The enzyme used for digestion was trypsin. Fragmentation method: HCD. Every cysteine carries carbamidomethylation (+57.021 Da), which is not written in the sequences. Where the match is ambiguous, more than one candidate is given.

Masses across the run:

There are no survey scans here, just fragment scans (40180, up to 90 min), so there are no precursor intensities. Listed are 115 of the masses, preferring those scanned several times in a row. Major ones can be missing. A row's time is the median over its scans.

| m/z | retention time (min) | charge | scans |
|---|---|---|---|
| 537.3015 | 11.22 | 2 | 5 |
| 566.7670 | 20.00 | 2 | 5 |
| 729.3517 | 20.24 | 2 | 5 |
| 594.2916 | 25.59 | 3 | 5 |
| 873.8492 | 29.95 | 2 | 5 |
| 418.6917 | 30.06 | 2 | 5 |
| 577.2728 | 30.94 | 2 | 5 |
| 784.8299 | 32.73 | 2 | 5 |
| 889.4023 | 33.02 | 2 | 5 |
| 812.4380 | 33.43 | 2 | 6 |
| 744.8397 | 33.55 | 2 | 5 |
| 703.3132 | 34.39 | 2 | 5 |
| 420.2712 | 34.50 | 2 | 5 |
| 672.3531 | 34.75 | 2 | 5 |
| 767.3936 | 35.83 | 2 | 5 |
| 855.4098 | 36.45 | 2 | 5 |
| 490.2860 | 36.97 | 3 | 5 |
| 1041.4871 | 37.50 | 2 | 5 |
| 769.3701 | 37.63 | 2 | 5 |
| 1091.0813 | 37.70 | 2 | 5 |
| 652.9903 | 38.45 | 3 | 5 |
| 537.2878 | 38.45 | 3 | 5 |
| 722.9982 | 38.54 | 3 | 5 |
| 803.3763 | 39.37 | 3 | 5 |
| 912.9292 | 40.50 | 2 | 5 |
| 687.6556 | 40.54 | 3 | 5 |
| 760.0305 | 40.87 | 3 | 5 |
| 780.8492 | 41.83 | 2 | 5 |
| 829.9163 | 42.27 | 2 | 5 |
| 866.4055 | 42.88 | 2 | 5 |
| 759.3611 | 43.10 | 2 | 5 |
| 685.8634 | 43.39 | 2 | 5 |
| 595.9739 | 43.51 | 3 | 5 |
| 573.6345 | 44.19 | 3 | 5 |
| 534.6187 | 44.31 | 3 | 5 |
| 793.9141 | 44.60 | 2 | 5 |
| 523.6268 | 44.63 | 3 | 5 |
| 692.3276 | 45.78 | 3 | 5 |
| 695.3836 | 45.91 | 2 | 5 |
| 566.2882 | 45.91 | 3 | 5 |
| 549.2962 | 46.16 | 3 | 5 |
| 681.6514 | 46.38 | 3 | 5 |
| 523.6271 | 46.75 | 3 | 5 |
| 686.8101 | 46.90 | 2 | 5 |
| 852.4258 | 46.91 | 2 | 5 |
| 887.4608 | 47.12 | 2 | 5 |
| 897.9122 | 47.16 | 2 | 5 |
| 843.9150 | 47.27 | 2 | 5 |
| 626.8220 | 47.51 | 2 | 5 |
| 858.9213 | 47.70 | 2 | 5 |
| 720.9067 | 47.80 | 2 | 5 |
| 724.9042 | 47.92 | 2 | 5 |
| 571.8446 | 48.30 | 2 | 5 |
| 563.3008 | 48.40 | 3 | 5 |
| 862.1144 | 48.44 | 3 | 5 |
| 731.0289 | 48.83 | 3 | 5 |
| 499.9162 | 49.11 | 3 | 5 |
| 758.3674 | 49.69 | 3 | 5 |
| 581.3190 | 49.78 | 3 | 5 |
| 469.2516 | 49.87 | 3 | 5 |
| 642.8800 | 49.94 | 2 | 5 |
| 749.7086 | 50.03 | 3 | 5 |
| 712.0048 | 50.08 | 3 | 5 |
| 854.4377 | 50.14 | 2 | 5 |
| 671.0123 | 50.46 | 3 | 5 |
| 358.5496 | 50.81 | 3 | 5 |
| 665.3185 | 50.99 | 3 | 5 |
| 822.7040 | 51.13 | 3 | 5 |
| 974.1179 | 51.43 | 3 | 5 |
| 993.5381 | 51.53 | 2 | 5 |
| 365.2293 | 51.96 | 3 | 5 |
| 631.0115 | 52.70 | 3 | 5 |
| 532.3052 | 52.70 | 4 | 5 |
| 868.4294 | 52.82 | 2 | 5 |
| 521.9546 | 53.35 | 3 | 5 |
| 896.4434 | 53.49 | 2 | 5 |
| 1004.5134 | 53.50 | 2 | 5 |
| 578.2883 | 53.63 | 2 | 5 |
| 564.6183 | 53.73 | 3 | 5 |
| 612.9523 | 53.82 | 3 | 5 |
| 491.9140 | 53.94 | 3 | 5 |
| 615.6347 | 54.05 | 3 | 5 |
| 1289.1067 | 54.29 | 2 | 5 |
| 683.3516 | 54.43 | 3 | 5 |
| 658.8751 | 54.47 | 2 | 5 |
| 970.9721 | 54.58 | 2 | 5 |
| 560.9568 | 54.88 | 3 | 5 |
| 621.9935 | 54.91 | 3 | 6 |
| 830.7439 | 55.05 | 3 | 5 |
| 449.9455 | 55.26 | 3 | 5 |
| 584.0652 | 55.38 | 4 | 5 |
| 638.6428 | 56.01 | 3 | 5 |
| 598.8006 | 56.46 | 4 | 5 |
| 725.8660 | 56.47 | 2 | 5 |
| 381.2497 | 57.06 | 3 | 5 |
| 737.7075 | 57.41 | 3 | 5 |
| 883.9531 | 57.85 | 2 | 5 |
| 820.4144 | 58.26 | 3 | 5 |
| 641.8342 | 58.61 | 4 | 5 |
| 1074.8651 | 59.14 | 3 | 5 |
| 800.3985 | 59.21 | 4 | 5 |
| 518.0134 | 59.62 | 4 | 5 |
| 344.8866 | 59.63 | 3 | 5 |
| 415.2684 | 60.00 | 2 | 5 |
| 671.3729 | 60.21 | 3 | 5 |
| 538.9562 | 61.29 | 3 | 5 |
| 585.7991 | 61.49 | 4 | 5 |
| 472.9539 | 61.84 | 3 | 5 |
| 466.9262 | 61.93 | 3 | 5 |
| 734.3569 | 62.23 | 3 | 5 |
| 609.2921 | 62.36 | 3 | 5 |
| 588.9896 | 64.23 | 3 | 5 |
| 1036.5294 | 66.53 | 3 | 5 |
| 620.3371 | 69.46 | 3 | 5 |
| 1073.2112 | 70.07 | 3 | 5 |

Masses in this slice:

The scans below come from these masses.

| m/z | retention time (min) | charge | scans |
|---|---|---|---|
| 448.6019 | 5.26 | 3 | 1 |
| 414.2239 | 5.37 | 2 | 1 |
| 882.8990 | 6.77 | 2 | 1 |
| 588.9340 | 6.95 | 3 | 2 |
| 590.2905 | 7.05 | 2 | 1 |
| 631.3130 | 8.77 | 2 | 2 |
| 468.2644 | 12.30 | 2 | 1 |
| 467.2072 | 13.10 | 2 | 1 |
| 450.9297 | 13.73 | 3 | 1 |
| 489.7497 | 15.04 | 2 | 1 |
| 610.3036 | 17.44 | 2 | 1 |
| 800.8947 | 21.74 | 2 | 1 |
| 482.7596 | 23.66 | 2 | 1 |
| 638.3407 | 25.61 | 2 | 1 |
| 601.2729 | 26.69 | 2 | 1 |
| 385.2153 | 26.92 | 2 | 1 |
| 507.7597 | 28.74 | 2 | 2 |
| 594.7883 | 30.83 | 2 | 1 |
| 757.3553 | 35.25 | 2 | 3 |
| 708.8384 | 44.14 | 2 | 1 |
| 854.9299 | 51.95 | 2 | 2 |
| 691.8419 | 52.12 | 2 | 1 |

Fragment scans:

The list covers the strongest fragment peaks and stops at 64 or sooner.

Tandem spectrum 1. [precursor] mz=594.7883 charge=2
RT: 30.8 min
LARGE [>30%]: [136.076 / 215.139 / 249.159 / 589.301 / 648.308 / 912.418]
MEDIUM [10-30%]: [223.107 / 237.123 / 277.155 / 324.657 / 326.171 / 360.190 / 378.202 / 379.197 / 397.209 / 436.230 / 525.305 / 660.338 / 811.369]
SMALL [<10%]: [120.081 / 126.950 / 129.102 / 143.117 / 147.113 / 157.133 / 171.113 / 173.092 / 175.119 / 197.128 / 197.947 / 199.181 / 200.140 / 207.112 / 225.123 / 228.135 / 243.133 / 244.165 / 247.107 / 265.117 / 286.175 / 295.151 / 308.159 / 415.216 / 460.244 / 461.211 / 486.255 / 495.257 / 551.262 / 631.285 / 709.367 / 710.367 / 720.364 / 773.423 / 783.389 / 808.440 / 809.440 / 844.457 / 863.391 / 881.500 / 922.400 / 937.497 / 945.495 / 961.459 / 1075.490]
Proposed peptide: LYTYPDNFR (prob. 99%)
Fragment matches: imm F = 120.081 | imm Y = 136.076 | y1 = 175.119 | int YT-CO = 237.123 | int YT-H2O = 247.107 | a2 = 249.159 | int YT = 265.117 | b2 = 277.155 | y5²⁺ = 324.657 | b3-H2O = 360.190 | b3 = 378.202 | y3 = 436.230 | y4 = 551.262 | y5-NH3 = 631.285 | y5 = 648.308 | y6 = 811.369 | y7 = 912.418 | y8 = 1075.490

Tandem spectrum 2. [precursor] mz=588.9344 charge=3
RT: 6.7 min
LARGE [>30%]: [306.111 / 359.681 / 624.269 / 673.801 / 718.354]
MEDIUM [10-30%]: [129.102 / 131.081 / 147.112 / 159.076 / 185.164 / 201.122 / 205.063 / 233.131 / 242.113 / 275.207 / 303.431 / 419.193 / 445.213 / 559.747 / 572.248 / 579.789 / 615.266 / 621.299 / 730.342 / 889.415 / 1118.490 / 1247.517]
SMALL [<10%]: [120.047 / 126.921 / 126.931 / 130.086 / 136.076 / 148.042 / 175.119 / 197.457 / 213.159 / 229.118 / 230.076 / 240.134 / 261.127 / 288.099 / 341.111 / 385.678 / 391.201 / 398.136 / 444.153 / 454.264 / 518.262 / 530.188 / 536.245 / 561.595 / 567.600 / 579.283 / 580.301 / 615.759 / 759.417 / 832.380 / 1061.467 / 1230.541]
Proposed peptide: TGM(ox)IVEGGDGNPGCEKK (prob. 99%)
Fragment matches: y1-H2O = 129.102 | y1-NH3 = 130.086 | a2 = 131.081 | y1 = 147.112 | b2 = 159.076 | int IV-CO = 185.164 | int VE-CO = 201.122 | int GM(ox) = 205.063 | int IV = 213.159 | int VE = 229.118 | int GGD = 230.076 | int M(ox)I-CO = 233.131 | b3-CH4SO = 242.113 | int M(ox)I = 261.127 | y2 = 275.207 | b3-H2O = 288.099 | b3 = 306.111 | y6²⁺ = 359.681 | a4 = 391.201 | b4 = 419.193 | int PGCE = 444.153 | y8²⁺ = 445.213 | b5-CH4SO = 454.264 | b5 = 518.262 | y15³⁺ = 536.245 | y11²⁺ = 559.747 | p-CH4SO³⁺ = 567.600 | int PGCEK = 572.248 | y12-H2O²⁺ = 615.266 | y12-NH3²⁺ = 615.759 | y5 = 621.299 | y12²⁺ = 624.269 | y13²⁺ = 673.801 | y6 = 718.354 | y14²⁺ = 730.342 | y16²⁺ = 832.380 | y8 = 889.415 | y10 = 1061.467 | y11 = 1118.490 | y12 = 1247.517

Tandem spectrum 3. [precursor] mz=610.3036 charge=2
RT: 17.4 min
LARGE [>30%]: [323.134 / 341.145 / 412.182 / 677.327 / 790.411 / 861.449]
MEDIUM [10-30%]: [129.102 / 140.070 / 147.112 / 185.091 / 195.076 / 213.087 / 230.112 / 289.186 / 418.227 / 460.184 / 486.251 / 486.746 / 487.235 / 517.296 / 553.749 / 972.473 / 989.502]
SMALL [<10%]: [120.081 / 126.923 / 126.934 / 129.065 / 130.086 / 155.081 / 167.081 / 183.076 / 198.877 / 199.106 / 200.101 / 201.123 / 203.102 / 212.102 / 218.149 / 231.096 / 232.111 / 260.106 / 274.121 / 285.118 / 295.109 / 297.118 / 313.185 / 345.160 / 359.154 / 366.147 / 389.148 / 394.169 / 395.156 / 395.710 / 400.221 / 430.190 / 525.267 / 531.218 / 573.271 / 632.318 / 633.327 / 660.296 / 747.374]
Proposed peptide: ETQAICVEAAK (prob. 99%)
Fragment matches: y1-H2O = 129.102 | y1-NH3 = 130.086 | y1 = 147.112 | int QA = 200.101 | y2-NH3 = 201.123 | a2 = 203.102 | int TQ-H2O = 212.102 | b2-H2O = 213.087 | y2 = 218.149 | int TQ = 230.112 | b2 = 231.096 | int CV-CO = 232.111 | int CV = 260.106 | int IC = 274.121 | y3 = 289.186 | int QAI = 313.185 | b3-H2O = 341.145 | int AIC = 345.160 | b3 = 359.154 | int CVE = 389.148 | y7²⁺ = 395.710 | y4-H2O = 400.221 | b4-H2O = 412.182 | y4 = 418.227 | b4 = 430.190 | int CVEA = 460.184 | y9-H2O²⁺ = 486.251 | y9-NH3²⁺ = 486.746 | y5 = 517.296 | b5-H2O = 525.267 | y6-NH3 = 660.296 | y6 = 677.327 | y7 = 790.411 | y8 = 861.449 | y9-NH3 = 972.473 | y9 = 989.502

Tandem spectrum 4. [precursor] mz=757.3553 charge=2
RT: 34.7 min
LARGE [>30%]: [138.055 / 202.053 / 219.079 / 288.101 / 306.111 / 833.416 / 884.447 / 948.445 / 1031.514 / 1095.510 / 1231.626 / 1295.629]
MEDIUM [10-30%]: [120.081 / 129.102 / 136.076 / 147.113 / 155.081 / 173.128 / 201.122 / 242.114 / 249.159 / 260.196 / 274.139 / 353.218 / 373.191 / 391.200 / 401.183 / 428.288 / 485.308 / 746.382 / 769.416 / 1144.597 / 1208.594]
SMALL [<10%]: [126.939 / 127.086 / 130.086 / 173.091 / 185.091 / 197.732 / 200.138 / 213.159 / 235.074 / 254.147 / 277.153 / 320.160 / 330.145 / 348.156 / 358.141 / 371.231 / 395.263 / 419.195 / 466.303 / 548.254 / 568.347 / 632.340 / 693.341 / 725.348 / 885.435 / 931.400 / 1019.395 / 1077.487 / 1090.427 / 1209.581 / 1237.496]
Proposed peptide: AM(ox)SLFDSNM(ox)GPALK (prob. 99%)
Fragment matches: imm F = 120.081 | y1-H2O = 129.102 | y1-NH3 = 130.086 | y1 = 147.113 | b2-CH4SO = 155.081 | int SL-CO = 173.128 | int SL = 201.122 | b2 = 219.079 | int M(ox)S = 235.074 | b3-CH4SO = 242.114 | y2 = 260.196 | b3-H2O = 288.101 | b3 = 306.111 | int M(ox)SL-H2O = 330.145 | int M(ox)SL = 348.156 | a4 = 391.200 | b4-H2O = 401.183 | b4 = 419.195 | y4 = 428.288 | y5 = 485.308 | y10²⁺ = 548.254 | y6-CH4SO = 568.347 | y6 = 632.340 | y7 = 746.382 | y8-CH4SO = 769.416 | y8 = 833.416 | y9-CH4SO = 884.447 | y9 = 948.445 | y10-CH4SO = 1031.514 | y10 = 1095.510 | y11-CH4SO = 1144.597 | y11 = 1208.594 | y12-CH4SO = 1231.626 | y12 = 1295.629

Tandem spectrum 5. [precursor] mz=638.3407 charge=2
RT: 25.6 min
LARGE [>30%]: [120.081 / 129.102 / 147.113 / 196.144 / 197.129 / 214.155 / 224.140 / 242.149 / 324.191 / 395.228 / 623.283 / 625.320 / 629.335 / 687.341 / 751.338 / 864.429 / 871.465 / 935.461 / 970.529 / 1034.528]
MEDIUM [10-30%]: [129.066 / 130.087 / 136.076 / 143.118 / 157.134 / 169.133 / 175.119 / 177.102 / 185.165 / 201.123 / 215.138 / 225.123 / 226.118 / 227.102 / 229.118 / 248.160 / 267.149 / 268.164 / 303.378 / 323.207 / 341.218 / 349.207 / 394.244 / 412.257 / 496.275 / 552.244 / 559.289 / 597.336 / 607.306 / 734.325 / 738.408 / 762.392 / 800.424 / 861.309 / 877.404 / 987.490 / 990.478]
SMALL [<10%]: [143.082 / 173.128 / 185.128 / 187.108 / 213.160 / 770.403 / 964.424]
Proposed peptide: QIVALQATM(ox)ER (prob. 99%)
Fragment matches: int AL-CO = 157.134 | y1 = 175.119 | int AL = 185.128 | int IV-CO = 185.165 | int IV = 213.160 | a2 = 214.155 | b2-H2O = 224.140 | b2-NH3 = 225.123 | b2 = 242.149 | b3-H2O = 323.207 | b3-NH3 = 324.191 | b3 = 341.218 | b4-H2O = 394.244 | b4-NH3 = 395.228 | b4 = 412.257 | y4 = 552.244 | y5 = 623.283 | p-H2O²⁺ = 629.335 | y6-CH4SO = 687.341 | y6 = 751.338 | y7-CH4SO = 800.424 | y7 = 864.429 | y8-CH4SO = 871.465 | y8 = 935.461 | y9-CH4SO = 970.529 | y9 = 1034.528

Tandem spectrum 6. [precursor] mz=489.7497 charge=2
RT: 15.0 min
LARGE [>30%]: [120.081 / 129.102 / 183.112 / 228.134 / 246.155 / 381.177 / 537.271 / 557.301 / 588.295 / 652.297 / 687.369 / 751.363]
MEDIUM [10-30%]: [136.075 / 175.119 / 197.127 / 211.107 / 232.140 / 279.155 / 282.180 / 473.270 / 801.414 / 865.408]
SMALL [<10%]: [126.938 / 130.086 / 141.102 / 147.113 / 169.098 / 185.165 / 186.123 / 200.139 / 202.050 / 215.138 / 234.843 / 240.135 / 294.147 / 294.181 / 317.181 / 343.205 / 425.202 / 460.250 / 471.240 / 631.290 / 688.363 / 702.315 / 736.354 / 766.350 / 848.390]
Proposed peptide: LNVDGVSM(ox)K (prob. 99%)
Fragment matches: y1-H2O = 129.102 | y1-NH3 = 130.086 | y1 = 147.113 | a2 = 200.139 | b2-NH3 = 211.107 | b2 = 228.134 | y2 = 294.147 | y3-CH4SO = 317.181 | y3 = 381.177 | b4-NH3 = 425.202 | y5-CH4SO = 473.270 | y5 = 537.271 | y6-CH4SO = 588.295 | y6 = 652.297 | y7-CH4SO = 687.369 | y7 = 751.363 | y8-CH4SO = 801.414 | y8-NH3 = 848.390 | y8 = 865.408

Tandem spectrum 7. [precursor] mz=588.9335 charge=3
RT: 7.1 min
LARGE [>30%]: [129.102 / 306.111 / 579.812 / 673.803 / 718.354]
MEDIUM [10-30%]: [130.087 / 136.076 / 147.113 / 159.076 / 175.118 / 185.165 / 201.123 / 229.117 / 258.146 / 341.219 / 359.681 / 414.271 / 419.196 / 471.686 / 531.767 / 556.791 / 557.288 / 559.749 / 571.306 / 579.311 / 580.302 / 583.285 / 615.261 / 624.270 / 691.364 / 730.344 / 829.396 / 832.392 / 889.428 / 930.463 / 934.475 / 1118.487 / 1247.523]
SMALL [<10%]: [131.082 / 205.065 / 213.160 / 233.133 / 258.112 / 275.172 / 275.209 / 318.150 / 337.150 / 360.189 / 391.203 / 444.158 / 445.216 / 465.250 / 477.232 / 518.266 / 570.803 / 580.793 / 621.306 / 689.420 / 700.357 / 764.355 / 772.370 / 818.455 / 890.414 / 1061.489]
The same precursor as scan 2 and at about the same time. The peaks in common include that scan's y8, y8²⁺, y11, y11²⁺, y12, y12²⁺, y13²⁺ and y14²⁺.
Proposed peptide: TGM(ox)IVEGGDGNPGCEKK (prob. 99%)
Fragment matches: y1-H2O = 129.102 | y1-NH3 = 130.087 | a2 = 131.082 | y1 = 147.113 | b2 = 159.076 | int IV-CO = 185.165 | int VE-CO = 201.123 | int GM(ox) = 205.065 | int IV = 213.160 | int VE = 229.117 | int EK = 258.146 | y2 = 275.209 | b3 = 306.111 | int GM(ox)I = 318.150 | y6²⁺ = 359.681 | a4 = 391.203 | b4 = 419.196 | y8²⁺ = 445.216 | b5 = 518.266 | y11²⁺ = 559.749 | y12-H2O²⁺ = 615.261 | y5 = 621.306 | y12²⁺ = 624.270 | y13²⁺ = 673.803 | y6 = 718.354 | y14²⁺ = 730.344 | y7 = 832.392 | y8 = 889.428 | y11 = 1118.487 | y12 = 1247.523

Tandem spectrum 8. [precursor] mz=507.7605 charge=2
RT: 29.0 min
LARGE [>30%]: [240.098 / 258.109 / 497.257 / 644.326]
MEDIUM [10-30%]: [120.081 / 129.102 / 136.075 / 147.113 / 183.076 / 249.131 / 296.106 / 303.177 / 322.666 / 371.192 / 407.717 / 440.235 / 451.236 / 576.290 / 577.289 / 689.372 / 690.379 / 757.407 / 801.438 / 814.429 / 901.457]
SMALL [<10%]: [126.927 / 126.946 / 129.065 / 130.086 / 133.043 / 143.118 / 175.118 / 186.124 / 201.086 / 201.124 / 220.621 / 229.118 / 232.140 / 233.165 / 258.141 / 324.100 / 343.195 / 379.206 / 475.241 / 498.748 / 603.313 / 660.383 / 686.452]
Proposed peptide: (ac)-ASGLFGHAGR (prob. 99%)
Fragment matches: imm F = 120.081 | int AG = 129.065 | y1 = 175.118 | b2-H2O = 183.076 | b2 = 201.086 | y2 = 232.140 | b3-H2O = 240.098 | y5²⁺ = 249.131 | b3 = 258.109 | y3 = 303.177 | y6²⁺ = 322.666 | a4 = 343.195 | b4 = 371.192 | y7²⁺ = 379.206 | y8²⁺ = 407.717 | y4 = 440.235 | y9²⁺ = 451.236 | y5 = 497.257 | p-H2O²⁺ = 498.748 | y6 = 644.326 | y7 = 757.407 | y8 = 814.429 | y9 = 901.457

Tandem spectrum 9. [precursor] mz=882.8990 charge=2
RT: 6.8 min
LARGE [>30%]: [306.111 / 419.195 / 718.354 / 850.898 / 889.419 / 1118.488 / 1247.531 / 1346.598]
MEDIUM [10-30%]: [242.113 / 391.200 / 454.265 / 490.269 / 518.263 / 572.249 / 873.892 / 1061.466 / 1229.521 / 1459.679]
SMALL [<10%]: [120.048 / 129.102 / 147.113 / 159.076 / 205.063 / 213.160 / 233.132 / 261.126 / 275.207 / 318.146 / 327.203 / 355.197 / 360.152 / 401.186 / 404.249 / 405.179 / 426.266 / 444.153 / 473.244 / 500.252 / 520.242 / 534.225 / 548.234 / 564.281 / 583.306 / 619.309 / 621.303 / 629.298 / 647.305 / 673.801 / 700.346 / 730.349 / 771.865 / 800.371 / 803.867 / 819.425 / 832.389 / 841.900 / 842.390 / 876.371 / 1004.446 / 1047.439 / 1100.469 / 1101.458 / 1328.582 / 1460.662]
The same neutral mass as scan 2, in a different charge state and at about the same time. The peaks in common include scan 2's y5, y6, y8, y10, y11, y12, y13²⁺ and y14²⁺.
Proposed peptide: TGM(ox)IVEGGDGNPGCEKK (prob. 99%)
Fragment matches: y1-H2O = 129.102 | y1 = 147.113 | b2 = 159.076 | int GM(ox) = 205.063 | int IV = 213.160 | int M(ox)I-CO = 233.132 | b3-CH4SO = 242.113 | int M(ox)I = 261.126 | y2 = 275.207 | b3 = 306.111 | int GM(ox)I = 318.146 | b4-CH4SO = 355.197 | a4 = 391.200 | b4-H2O = 401.186 | y3 = 404.249 | b4 = 419.195 | int PGCE = 444.153 | b5-CH4SO = 454.265 | a5 = 490.269 | b5-H2O = 500.252 | b5 = 518.263 | y4 = 564.281 | int PGCEK = 572.249 | b6-CH4SO = 583.306 | a6 = 619.309 | y5 = 621.303 | b6-H2O = 629.298 | b6 = 647.305 | y13²⁺ = 673.801 | y6-H2O = 700.346 | y6 = 718.354 | y14²⁺ = 730.349 | y15-CH4SO²⁺ = 771.865 | y15²⁺ = 803.867 | y7 = 832.389 | p-CH4SO²⁺ = 850.898 | p-H2O²⁺ = 873.892 | b9 = 876.371 | y8 = 889.419 | y9 = 1004.446 | b11 = 1047.439 | y10 = 1061.466 | y11-H2O = 1100.469 | y11-NH3 = 1101.458 | y11 = 1118.488 | y12-H2O = 1229.521 | y12 = 1247.531 | y13-H2O = 1328.582 | y13 = 1346.598 | y14 = 1459.679

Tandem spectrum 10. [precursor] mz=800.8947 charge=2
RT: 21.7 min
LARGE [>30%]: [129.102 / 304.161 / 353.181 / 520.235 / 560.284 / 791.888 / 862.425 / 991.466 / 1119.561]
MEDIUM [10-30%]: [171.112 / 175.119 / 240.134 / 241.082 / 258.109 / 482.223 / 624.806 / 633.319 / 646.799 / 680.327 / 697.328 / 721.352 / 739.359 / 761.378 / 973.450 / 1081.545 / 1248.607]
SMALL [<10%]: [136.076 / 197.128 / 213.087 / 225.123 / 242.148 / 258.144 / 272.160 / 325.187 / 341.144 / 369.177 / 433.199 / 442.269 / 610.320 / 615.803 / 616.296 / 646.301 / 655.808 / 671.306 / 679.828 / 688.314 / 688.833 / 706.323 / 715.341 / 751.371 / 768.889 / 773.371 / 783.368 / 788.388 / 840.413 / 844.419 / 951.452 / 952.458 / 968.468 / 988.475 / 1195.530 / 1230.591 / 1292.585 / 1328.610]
Proposed peptide: (pyro)-QLQEKETQISEER (prob. 99%)
Fragment matches: y1 = 175.119 | a2 = 197.128 | b2 = 225.123 | int EK-H2O = 240.134 | int LQ = 242.148 | int QE = 258.109 | int EK = 258.144 | y2 = 304.161 | a3 = 325.187 | b3 = 353.181 | y3 = 433.199 | b4 = 482.223 | y4 = 520.235 | y9²⁺ = 560.284 | b5 = 610.320 | y10-H2O²⁺ = 615.803 | y5-NH3 = 616.296 | y10²⁺ = 624.806 | y5 = 633.319 | y11-H2O²⁺ = 679.828 | y11-NH3²⁺ = 680.327 | y11²⁺ = 688.833 | b6-H2O = 721.352 | b6 = 739.359 | y6 = 761.378 | p-H2O²⁺ = 791.888 | b7 = 840.413 | y7-H2O = 844.419 | y7 = 862.425 | b8 = 968.468 | y8-H2O = 973.450 | y8 = 991.466 | b9 = 1081.545 | y9 = 1119.561 | y10-H2O = 1230.591 | y10 = 1248.607

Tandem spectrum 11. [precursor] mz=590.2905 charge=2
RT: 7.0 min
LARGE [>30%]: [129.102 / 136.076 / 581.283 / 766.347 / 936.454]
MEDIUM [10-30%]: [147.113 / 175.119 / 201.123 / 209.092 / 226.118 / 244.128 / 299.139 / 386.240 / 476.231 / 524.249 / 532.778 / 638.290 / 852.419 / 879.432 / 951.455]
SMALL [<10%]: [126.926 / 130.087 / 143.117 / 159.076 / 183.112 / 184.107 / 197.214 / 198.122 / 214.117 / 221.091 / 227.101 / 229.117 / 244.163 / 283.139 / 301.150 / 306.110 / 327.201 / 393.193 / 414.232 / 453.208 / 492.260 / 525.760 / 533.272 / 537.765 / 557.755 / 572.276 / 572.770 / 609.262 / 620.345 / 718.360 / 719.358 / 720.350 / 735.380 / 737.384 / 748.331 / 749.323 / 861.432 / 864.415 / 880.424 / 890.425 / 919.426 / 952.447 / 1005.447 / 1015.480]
Proposed peptide: DKGIQNAYDR (prob. 99%)
Fragment matches: imm Y = 136.076 | y1 = 175.119 | b2-H2O = 226.118 | b2-NH3 = 227.101 | b2 = 244.128 | b3-H2O = 283.139 | b3 = 301.150 | a4 = 386.240 | b4 = 414.232 | y3 = 453.208 | y4 = 524.249 | y9²⁺ = 532.778 | p-H2O²⁺ = 581.283 | y5 = 638.290 | y6-H2O = 748.331 | y6-NH3 = 749.323 | y6 = 766.347 | y7 = 879.432 | y8-NH3 = 919.426 | y8 = 936.454

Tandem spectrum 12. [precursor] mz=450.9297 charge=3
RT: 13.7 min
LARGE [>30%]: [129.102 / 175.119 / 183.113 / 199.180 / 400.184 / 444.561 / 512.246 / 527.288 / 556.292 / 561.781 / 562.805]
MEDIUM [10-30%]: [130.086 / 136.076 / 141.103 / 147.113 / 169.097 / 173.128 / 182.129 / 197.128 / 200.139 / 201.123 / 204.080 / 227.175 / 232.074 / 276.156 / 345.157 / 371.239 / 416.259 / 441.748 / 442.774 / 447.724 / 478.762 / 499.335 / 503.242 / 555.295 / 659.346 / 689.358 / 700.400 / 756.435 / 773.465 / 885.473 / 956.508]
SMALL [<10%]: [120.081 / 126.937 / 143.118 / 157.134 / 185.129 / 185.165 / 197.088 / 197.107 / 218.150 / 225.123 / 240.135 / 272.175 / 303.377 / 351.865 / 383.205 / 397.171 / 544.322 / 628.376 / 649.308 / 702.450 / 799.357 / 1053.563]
Proposed peptide: IIAPAEQEKPVR (prob. 99%)
Fragment matches: y1 = 175.119 | a2 = 199.180 | b2 = 227.175 | int APA = 240.135 | y3 = 371.239 | y8²⁺ = 478.762 | y4 = 499.335 | y9²⁺ = 527.288 | y10²⁺ = 562.805 | y5 = 628.376 | y6 = 756.435 | y7 = 885.473 | y8 = 956.508 | y9 = 1053.563

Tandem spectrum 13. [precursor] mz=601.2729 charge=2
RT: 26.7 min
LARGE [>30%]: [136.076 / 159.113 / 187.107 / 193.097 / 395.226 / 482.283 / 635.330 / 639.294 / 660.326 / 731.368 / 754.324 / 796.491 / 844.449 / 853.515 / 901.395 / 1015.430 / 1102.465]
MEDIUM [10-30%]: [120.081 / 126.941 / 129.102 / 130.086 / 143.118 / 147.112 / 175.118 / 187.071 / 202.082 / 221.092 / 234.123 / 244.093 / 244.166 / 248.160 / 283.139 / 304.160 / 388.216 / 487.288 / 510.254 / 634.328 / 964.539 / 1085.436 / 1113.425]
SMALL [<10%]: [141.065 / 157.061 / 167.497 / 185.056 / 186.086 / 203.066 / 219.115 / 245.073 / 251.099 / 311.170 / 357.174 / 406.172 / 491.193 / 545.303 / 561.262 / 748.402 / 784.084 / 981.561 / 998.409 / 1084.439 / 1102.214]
Proposed peptide: VSNFDEDFTK (prob. 99%)
Fragment matches: imm F = 120.081 | y1-H2O = 129.102 | y1-NH3 = 130.086 | y1 = 147.112 | a2 = 159.113 | b2 = 187.107 | y2 = 248.160 | b3-H2O = 283.139 | y3 = 395.226 | y4 = 510.254 | y5 = 639.294 | y6 = 754.324 | y7 = 901.395 | y8-NH3 = 998.409 | y8 = 1015.430 | y9-H2O = 1084.439 | y9-NH3 = 1085.436 | y9 = 1102.465

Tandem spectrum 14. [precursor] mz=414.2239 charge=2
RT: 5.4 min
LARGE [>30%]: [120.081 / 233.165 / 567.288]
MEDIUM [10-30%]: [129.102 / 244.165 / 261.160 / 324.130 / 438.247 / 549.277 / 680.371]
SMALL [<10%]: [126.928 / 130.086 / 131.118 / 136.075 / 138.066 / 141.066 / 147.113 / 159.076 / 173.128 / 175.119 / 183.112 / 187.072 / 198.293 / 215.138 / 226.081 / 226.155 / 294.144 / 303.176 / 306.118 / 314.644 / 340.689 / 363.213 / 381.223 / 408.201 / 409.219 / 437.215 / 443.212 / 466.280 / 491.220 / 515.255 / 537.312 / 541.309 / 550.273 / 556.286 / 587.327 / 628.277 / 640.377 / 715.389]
Proposed peptide: FLEGHPK (prob. 99%)
Fragment matches: imm F = 120.081 | y1-H2O = 129.102 | y1-NH3 = 130.086 | y1 = 147.113 | int EG-CO = 159.076 | int EG = 187.072 | y2-H2O = 226.155 | a2 = 233.165 | y2 = 244.165 | b2 = 261.160 | int EGH-H2O = 306.118 | int EGH = 324.130 | y6²⁺ = 340.689 | y3-H2O = 363.213 | y3 = 381.223 | int LEGH = 437.215 | y4 = 438.247 | y5-H2O = 549.277 | y5 = 567.288 | y6 = 680.371

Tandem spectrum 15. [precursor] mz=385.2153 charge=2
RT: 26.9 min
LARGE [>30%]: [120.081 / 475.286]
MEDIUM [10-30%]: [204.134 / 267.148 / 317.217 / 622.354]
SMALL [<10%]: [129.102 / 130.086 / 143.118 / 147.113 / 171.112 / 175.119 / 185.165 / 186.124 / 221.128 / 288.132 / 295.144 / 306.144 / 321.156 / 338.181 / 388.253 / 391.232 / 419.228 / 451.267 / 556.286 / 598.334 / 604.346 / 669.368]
Proposed peptide: FFSAIGK (prob. 99%)
Fragment matches: imm F = 120.081 | y1-H2O = 129.102 | y1-NH3 = 130.086 | int IG-CO = 143.118 | y1 = 147.113 | int IG = 171.112 | y2-H2O = 186.124 | y2 = 204.134 | a2 = 267.148 | int FSA-H2O = 288.132 | b2 = 295.144 | int FSA = 306.144 | y3 = 317.217 | y4 = 388.253 | int FSAI = 419.228 | y5 = 475.286 | y6-H2O = 604.346 | y6 = 622.354

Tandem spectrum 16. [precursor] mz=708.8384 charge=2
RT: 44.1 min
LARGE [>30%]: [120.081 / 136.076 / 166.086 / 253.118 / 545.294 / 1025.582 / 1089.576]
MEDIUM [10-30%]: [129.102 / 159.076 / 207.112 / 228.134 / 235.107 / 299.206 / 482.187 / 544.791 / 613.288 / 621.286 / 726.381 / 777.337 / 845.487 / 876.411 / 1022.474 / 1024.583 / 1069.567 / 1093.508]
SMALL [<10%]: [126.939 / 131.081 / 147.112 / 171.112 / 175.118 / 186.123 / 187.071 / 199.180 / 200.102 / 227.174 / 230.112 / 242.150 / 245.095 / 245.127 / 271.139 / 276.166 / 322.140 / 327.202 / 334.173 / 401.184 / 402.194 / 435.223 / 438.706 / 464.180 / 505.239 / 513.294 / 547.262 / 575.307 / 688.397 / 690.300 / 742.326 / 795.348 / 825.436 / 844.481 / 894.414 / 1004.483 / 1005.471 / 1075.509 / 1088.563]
Proposed peptide: LGYTGESSVQAASF (prob. 99%)
Fragment matches: imm F = 120.081 | int TG-CO = 131.081 | imm Y = 136.076 | int TG = 159.076 | y1 = 166.086 | b2 = 171.112 | int GE = 187.071 | int QA = 200.102 | int VQ = 228.134 | int AAS = 230.112 | y2-H2O = 235.107 | y2 = 253.118 | int QAA = 271.139 | int GYT = 322.140 | b3 = 334.173 | int SSVQ = 402.194 | b4 = 435.223 | y5-H2O = 505.239 | b6 = 621.286 | b7-H2O = 690.300 | b8-H2O = 777.337 | b8 = 795.348 | b9-H2O = 876.411 | b9 = 894.414 | b10 = 1022.474 | b11-H2O = 1075.509 | b11 = 1093.508

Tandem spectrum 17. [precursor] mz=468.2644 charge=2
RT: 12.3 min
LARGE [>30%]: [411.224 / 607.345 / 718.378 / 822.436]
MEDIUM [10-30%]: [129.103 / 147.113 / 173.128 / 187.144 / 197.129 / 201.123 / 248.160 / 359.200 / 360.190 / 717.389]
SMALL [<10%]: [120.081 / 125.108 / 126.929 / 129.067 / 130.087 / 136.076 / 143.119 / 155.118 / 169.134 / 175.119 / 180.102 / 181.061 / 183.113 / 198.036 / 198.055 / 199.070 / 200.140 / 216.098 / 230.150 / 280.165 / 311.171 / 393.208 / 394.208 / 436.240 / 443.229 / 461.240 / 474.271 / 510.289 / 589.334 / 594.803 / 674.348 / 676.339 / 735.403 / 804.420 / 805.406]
Proposed peptide: LSQPVYTK (prob. 99%)
Fragment matches: y1-H2O = 129.103 | y1-NH3 = 130.087 | imm Y = 136.076 | y1 = 147.113 | int PV-CO = 169.134 | a2 = 173.128 | b2-H2O = 183.113 | int PV = 197.129 | b2 = 201.123 | int SQ = 216.098 | y2-H2O = 230.150 | y2 = 248.160 | b3-H2O = 311.171 | y6-H2O²⁺ = 359.200 | int PVY = 360.190 | y3 = 411.224 | int PVYT = 461.240 | y4 = 510.289 | y5-H2O = 589.334 | y5 = 607.345 | y6-H2O = 717.389 | y6-NH3 = 718.378 | y6 = 735.403 | y7-H2O = 804.420 | y7-NH3 = 805.406 | y7 = 822.436

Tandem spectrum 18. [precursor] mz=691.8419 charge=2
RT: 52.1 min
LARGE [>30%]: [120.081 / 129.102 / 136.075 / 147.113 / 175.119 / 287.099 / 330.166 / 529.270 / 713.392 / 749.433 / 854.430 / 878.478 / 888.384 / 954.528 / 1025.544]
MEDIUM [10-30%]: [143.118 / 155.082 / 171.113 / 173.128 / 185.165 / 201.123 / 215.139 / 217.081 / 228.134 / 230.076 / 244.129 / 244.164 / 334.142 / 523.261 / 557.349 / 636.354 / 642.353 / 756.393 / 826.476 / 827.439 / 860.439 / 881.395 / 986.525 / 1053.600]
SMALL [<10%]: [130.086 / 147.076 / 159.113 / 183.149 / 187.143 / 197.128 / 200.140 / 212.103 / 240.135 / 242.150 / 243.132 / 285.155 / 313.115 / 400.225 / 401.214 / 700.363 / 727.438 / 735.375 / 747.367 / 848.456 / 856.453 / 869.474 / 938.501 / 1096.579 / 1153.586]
Proposed peptide: DNGAFELIQGYR (prob. 99%)
Fragment matches: imm F = 120.081 | imm Y = 136.075 | y1 = 175.119 | b2 = 230.076 | b3 = 287.099 | y4 = 523.261 | y5 = 636.354 | y6 = 749.433 | y7 = 878.478 | y8 = 1025.544 | y9 = 1096.579 | y10 = 1153.586

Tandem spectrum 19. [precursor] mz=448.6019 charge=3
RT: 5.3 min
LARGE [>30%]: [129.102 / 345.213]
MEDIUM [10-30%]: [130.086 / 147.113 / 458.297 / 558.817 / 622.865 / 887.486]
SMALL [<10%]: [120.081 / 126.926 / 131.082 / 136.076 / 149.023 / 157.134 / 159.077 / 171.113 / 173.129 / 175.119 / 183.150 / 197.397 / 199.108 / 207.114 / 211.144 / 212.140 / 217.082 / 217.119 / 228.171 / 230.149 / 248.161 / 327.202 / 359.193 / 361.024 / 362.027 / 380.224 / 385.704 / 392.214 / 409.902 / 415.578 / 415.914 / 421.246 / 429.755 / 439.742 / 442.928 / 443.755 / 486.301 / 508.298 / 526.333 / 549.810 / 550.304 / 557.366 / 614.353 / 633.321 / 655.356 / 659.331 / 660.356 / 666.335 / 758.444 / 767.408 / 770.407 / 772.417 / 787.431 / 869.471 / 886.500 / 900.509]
Proposed peptide: VKTKESNVLPTK (prob. 99%)
Fragment matches: y1-H2O = 129.102 | y1-NH3 = 130.086 | y1 = 147.113 | int PT-CO = 171.113 | int PT = 199.108 | b2-NH3 = 211.144 | int ES = 217.082 | b2 = 228.171 | y2-H2O = 230.149 | y2 = 248.161 | y3-H2O = 327.202 | y3 = 345.213 | int TKE = 359.193 | b7-NH3²⁺ = 385.704 | y11³⁺ = 415.578 | y11³⁺ M+1 = 415.914 | p-NH3³⁺ = 442.928 | b8²⁺ = 443.755 | y4 = 458.297 | y9²⁺ = 508.298 | y10-H2O²⁺ = 549.810 | y10-NH3²⁺ = 550.304 | y5 = 557.366 | y10²⁺ = 558.817 | y11-NH3²⁺ = 614.353 | y11²⁺ = 622.865 | y7 = 758.444 | b7-NH3 = 770.407 | b7 = 787.431 | b8-NH3 = 869.471 | b8 = 886.500 | y8 = 887.486

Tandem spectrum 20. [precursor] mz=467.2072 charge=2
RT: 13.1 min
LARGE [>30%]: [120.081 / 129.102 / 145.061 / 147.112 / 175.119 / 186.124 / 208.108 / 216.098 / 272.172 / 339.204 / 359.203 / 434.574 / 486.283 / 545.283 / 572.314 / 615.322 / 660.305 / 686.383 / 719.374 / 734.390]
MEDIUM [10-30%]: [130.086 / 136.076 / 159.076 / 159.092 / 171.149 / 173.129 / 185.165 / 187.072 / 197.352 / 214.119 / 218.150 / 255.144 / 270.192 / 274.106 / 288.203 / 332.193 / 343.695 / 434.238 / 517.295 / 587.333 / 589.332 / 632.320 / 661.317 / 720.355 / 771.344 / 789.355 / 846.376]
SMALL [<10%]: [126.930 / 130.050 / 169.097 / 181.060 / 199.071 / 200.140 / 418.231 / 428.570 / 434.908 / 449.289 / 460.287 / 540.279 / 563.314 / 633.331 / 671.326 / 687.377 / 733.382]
Proposed peptide: SGEDWSPR (prob. 99%)
Fragment matches: b2 = 145.061 | imm W = 159.092 | y1 = 175.119 | y2-NH3 = 255.144 | y2 = 272.172 | b3 = 274.106 | y3 = 359.203 | y4 = 545.283 | y5 = 660.305 | y6-H2O = 771.344 | y6 = 789.355 | y7 = 846.376

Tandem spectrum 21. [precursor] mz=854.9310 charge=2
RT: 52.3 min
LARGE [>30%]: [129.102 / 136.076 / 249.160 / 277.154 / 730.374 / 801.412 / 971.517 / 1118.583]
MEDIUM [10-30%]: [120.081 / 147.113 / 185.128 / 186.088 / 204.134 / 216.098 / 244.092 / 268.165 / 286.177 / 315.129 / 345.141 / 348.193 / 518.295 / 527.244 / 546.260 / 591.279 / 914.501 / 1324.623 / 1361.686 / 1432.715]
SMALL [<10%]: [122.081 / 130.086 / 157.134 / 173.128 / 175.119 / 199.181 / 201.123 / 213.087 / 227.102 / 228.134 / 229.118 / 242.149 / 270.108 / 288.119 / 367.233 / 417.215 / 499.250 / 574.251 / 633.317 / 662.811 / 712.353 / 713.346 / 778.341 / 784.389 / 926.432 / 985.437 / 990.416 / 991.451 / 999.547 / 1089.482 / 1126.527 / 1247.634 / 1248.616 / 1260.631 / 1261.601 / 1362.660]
Proposed peptide: YLANEFGLAPDSNLGK (prob. 99%)
Fragment matches: imm F = 120.081 | y1-H2O = 129.102 | y1-NH3 = 130.086 | imm Y = 136.076 | y1 = 147.113 | int LA-CO = 157.134 | int LA = 185.128 | int AN = 186.088 | y2 = 204.134 | int PD = 213.087 | int NE-CO = 216.098 | int NL = 228.134 | int GLA = 242.149 | int NE = 244.092 | a2 = 249.160 | b2 = 277.154 | int ANE = 315.129 | b3 = 348.193 | y5 = 518.295 | int PDSNL = 527.244 | b5-NH3 = 574.251 | b5 = 591.279 | y6 = 633.317 | y7-H2O = 712.353 | y7-NH3 = 713.346 | y7 = 730.374 | b7-NH3 = 778.341 | y8-NH3 = 784.389 | y8 = 801.412 | y9 = 914.501 | y10 = 971.517 | y11 = 1118.583 | y12 = 1247.634 | y13 = 1361.686 | y14 = 1432.715

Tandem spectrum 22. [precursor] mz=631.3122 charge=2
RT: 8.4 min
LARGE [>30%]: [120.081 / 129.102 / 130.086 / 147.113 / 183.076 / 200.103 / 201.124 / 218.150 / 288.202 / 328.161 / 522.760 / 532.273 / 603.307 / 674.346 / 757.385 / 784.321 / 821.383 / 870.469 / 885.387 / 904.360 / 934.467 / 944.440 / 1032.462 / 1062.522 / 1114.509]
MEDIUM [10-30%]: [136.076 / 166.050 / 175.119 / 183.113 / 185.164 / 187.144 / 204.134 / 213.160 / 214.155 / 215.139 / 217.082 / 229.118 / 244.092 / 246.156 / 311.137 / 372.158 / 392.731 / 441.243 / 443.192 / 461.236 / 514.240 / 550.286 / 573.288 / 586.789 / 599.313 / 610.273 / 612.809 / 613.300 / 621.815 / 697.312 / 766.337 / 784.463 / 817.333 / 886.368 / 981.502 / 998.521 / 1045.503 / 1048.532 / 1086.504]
Proposed peptide: AQQLM(ox)AAANEAK (prob. 99%)
Fragment matches: y1-H2O = 129.102 | y1-NH3 = 130.086 | y1 = 147.113 | b2-NH3 = 183.076 | b2 = 200.103 | y2-NH3 = 201.124 | y2 = 218.150 | int NE = 244.092 | b3-NH3 = 311.137 | b3 = 328.161 | b4 = 441.243 | y4 = 461.236 | y10-H2O²⁺ = 522.760 | y5 = 532.273 | y11-H2O²⁺ = 586.789 | p-CH4SO²⁺ = 599.313 | y6 = 603.307 | y7 = 674.346 | y8-CH4SO = 757.385 | y8 = 821.383 | y9-CH4SO = 870.469 | y9 = 934.467 | y10-CH4SO = 998.521 | y10-NH3 = 1045.503 | y10 = 1062.522

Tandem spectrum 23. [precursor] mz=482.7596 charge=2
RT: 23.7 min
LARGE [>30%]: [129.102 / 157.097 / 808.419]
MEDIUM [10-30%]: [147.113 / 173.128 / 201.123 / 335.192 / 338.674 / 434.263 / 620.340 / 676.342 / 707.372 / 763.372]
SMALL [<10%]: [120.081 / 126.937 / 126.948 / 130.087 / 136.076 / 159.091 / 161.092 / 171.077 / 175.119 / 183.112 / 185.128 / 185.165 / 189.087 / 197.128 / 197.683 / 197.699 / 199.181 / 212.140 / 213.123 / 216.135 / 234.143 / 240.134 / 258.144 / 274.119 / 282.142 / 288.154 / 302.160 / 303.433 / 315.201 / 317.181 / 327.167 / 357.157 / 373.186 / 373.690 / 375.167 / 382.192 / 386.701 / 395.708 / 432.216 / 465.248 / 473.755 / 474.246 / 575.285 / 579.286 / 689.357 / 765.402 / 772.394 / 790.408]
Proposed peptide: GVTSWVTSK (prob. 99%)
Fragment matches: a2 = 129.102 | y1-NH3 = 130.087 | y1 = 147.113 | b2 = 157.097 | imm W = 159.091 | int TS-CO = 161.092 | int TS-H2O = 171.077 | int VT-CO = 173.128 | int VT-H2O = 183.112 | int TS = 189.087 | int VT = 201.123 | y2-H2O = 216.135 | y2 = 234.143 | b3-H2O = 240.134 | b3 = 258.144 | int SW = 274.119 | int VTS = 288.154 | y5-NH3²⁺ = 302.160 | y3-H2O = 317.181 | b4-H2O = 327.167 | y3 = 335.192 | int TSW-H2O = 357.157 | int SWV = 373.186 | int TSW = 375.167 | y7-H2O²⁺ = 395.708 | y4 = 434.263 | p-H2O²⁺ = 473.755 | p-NH3²⁺ = 474.246 | y5 = 620.340 | y6-H2O = 689.357 | y6 = 707.372 | y7-H2O = 790.408 | y7 = 808.419

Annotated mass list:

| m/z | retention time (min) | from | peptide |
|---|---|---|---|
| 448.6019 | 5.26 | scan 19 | VKTKESNVLPTK |
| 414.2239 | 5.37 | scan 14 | FLEGHPK |
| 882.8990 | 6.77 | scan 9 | TGM(ox)IVEGGDGNPGCEKK |
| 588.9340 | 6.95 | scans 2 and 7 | TGM(ox)IVEGGDGNPGCEKK |
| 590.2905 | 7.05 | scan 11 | DKGIQNAYDR |
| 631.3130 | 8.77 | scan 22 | AQQLM(ox)AAANEAK |
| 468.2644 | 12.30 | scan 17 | LSQPVYTK |
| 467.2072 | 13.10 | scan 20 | SGEDWSPR |
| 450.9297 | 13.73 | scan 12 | IIAPAEQEKPVR |
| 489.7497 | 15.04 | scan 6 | LNVDGVSM(ox)K |
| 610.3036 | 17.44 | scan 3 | ETQAICVEAAK |
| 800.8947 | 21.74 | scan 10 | (pyro)-QLQEKETQISEER |
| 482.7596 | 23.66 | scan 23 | GVTSWVTSK |
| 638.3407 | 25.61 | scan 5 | QIVALQATM(ox)ER |
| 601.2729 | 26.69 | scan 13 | VSNFDEDFTK |
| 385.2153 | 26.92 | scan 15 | FFSAIGK |
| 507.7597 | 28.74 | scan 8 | (ac)-ASGLFGHAGR |
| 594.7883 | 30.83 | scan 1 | LYTYPDNFR |
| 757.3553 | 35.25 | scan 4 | AM(ox)SLFDSNM(ox)GPALK |
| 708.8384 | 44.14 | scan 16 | LGYTGESSVQAASF |
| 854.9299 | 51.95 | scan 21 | YLANEFGLAPDSNLGK |
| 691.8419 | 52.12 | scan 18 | DNGAFELIQGYR |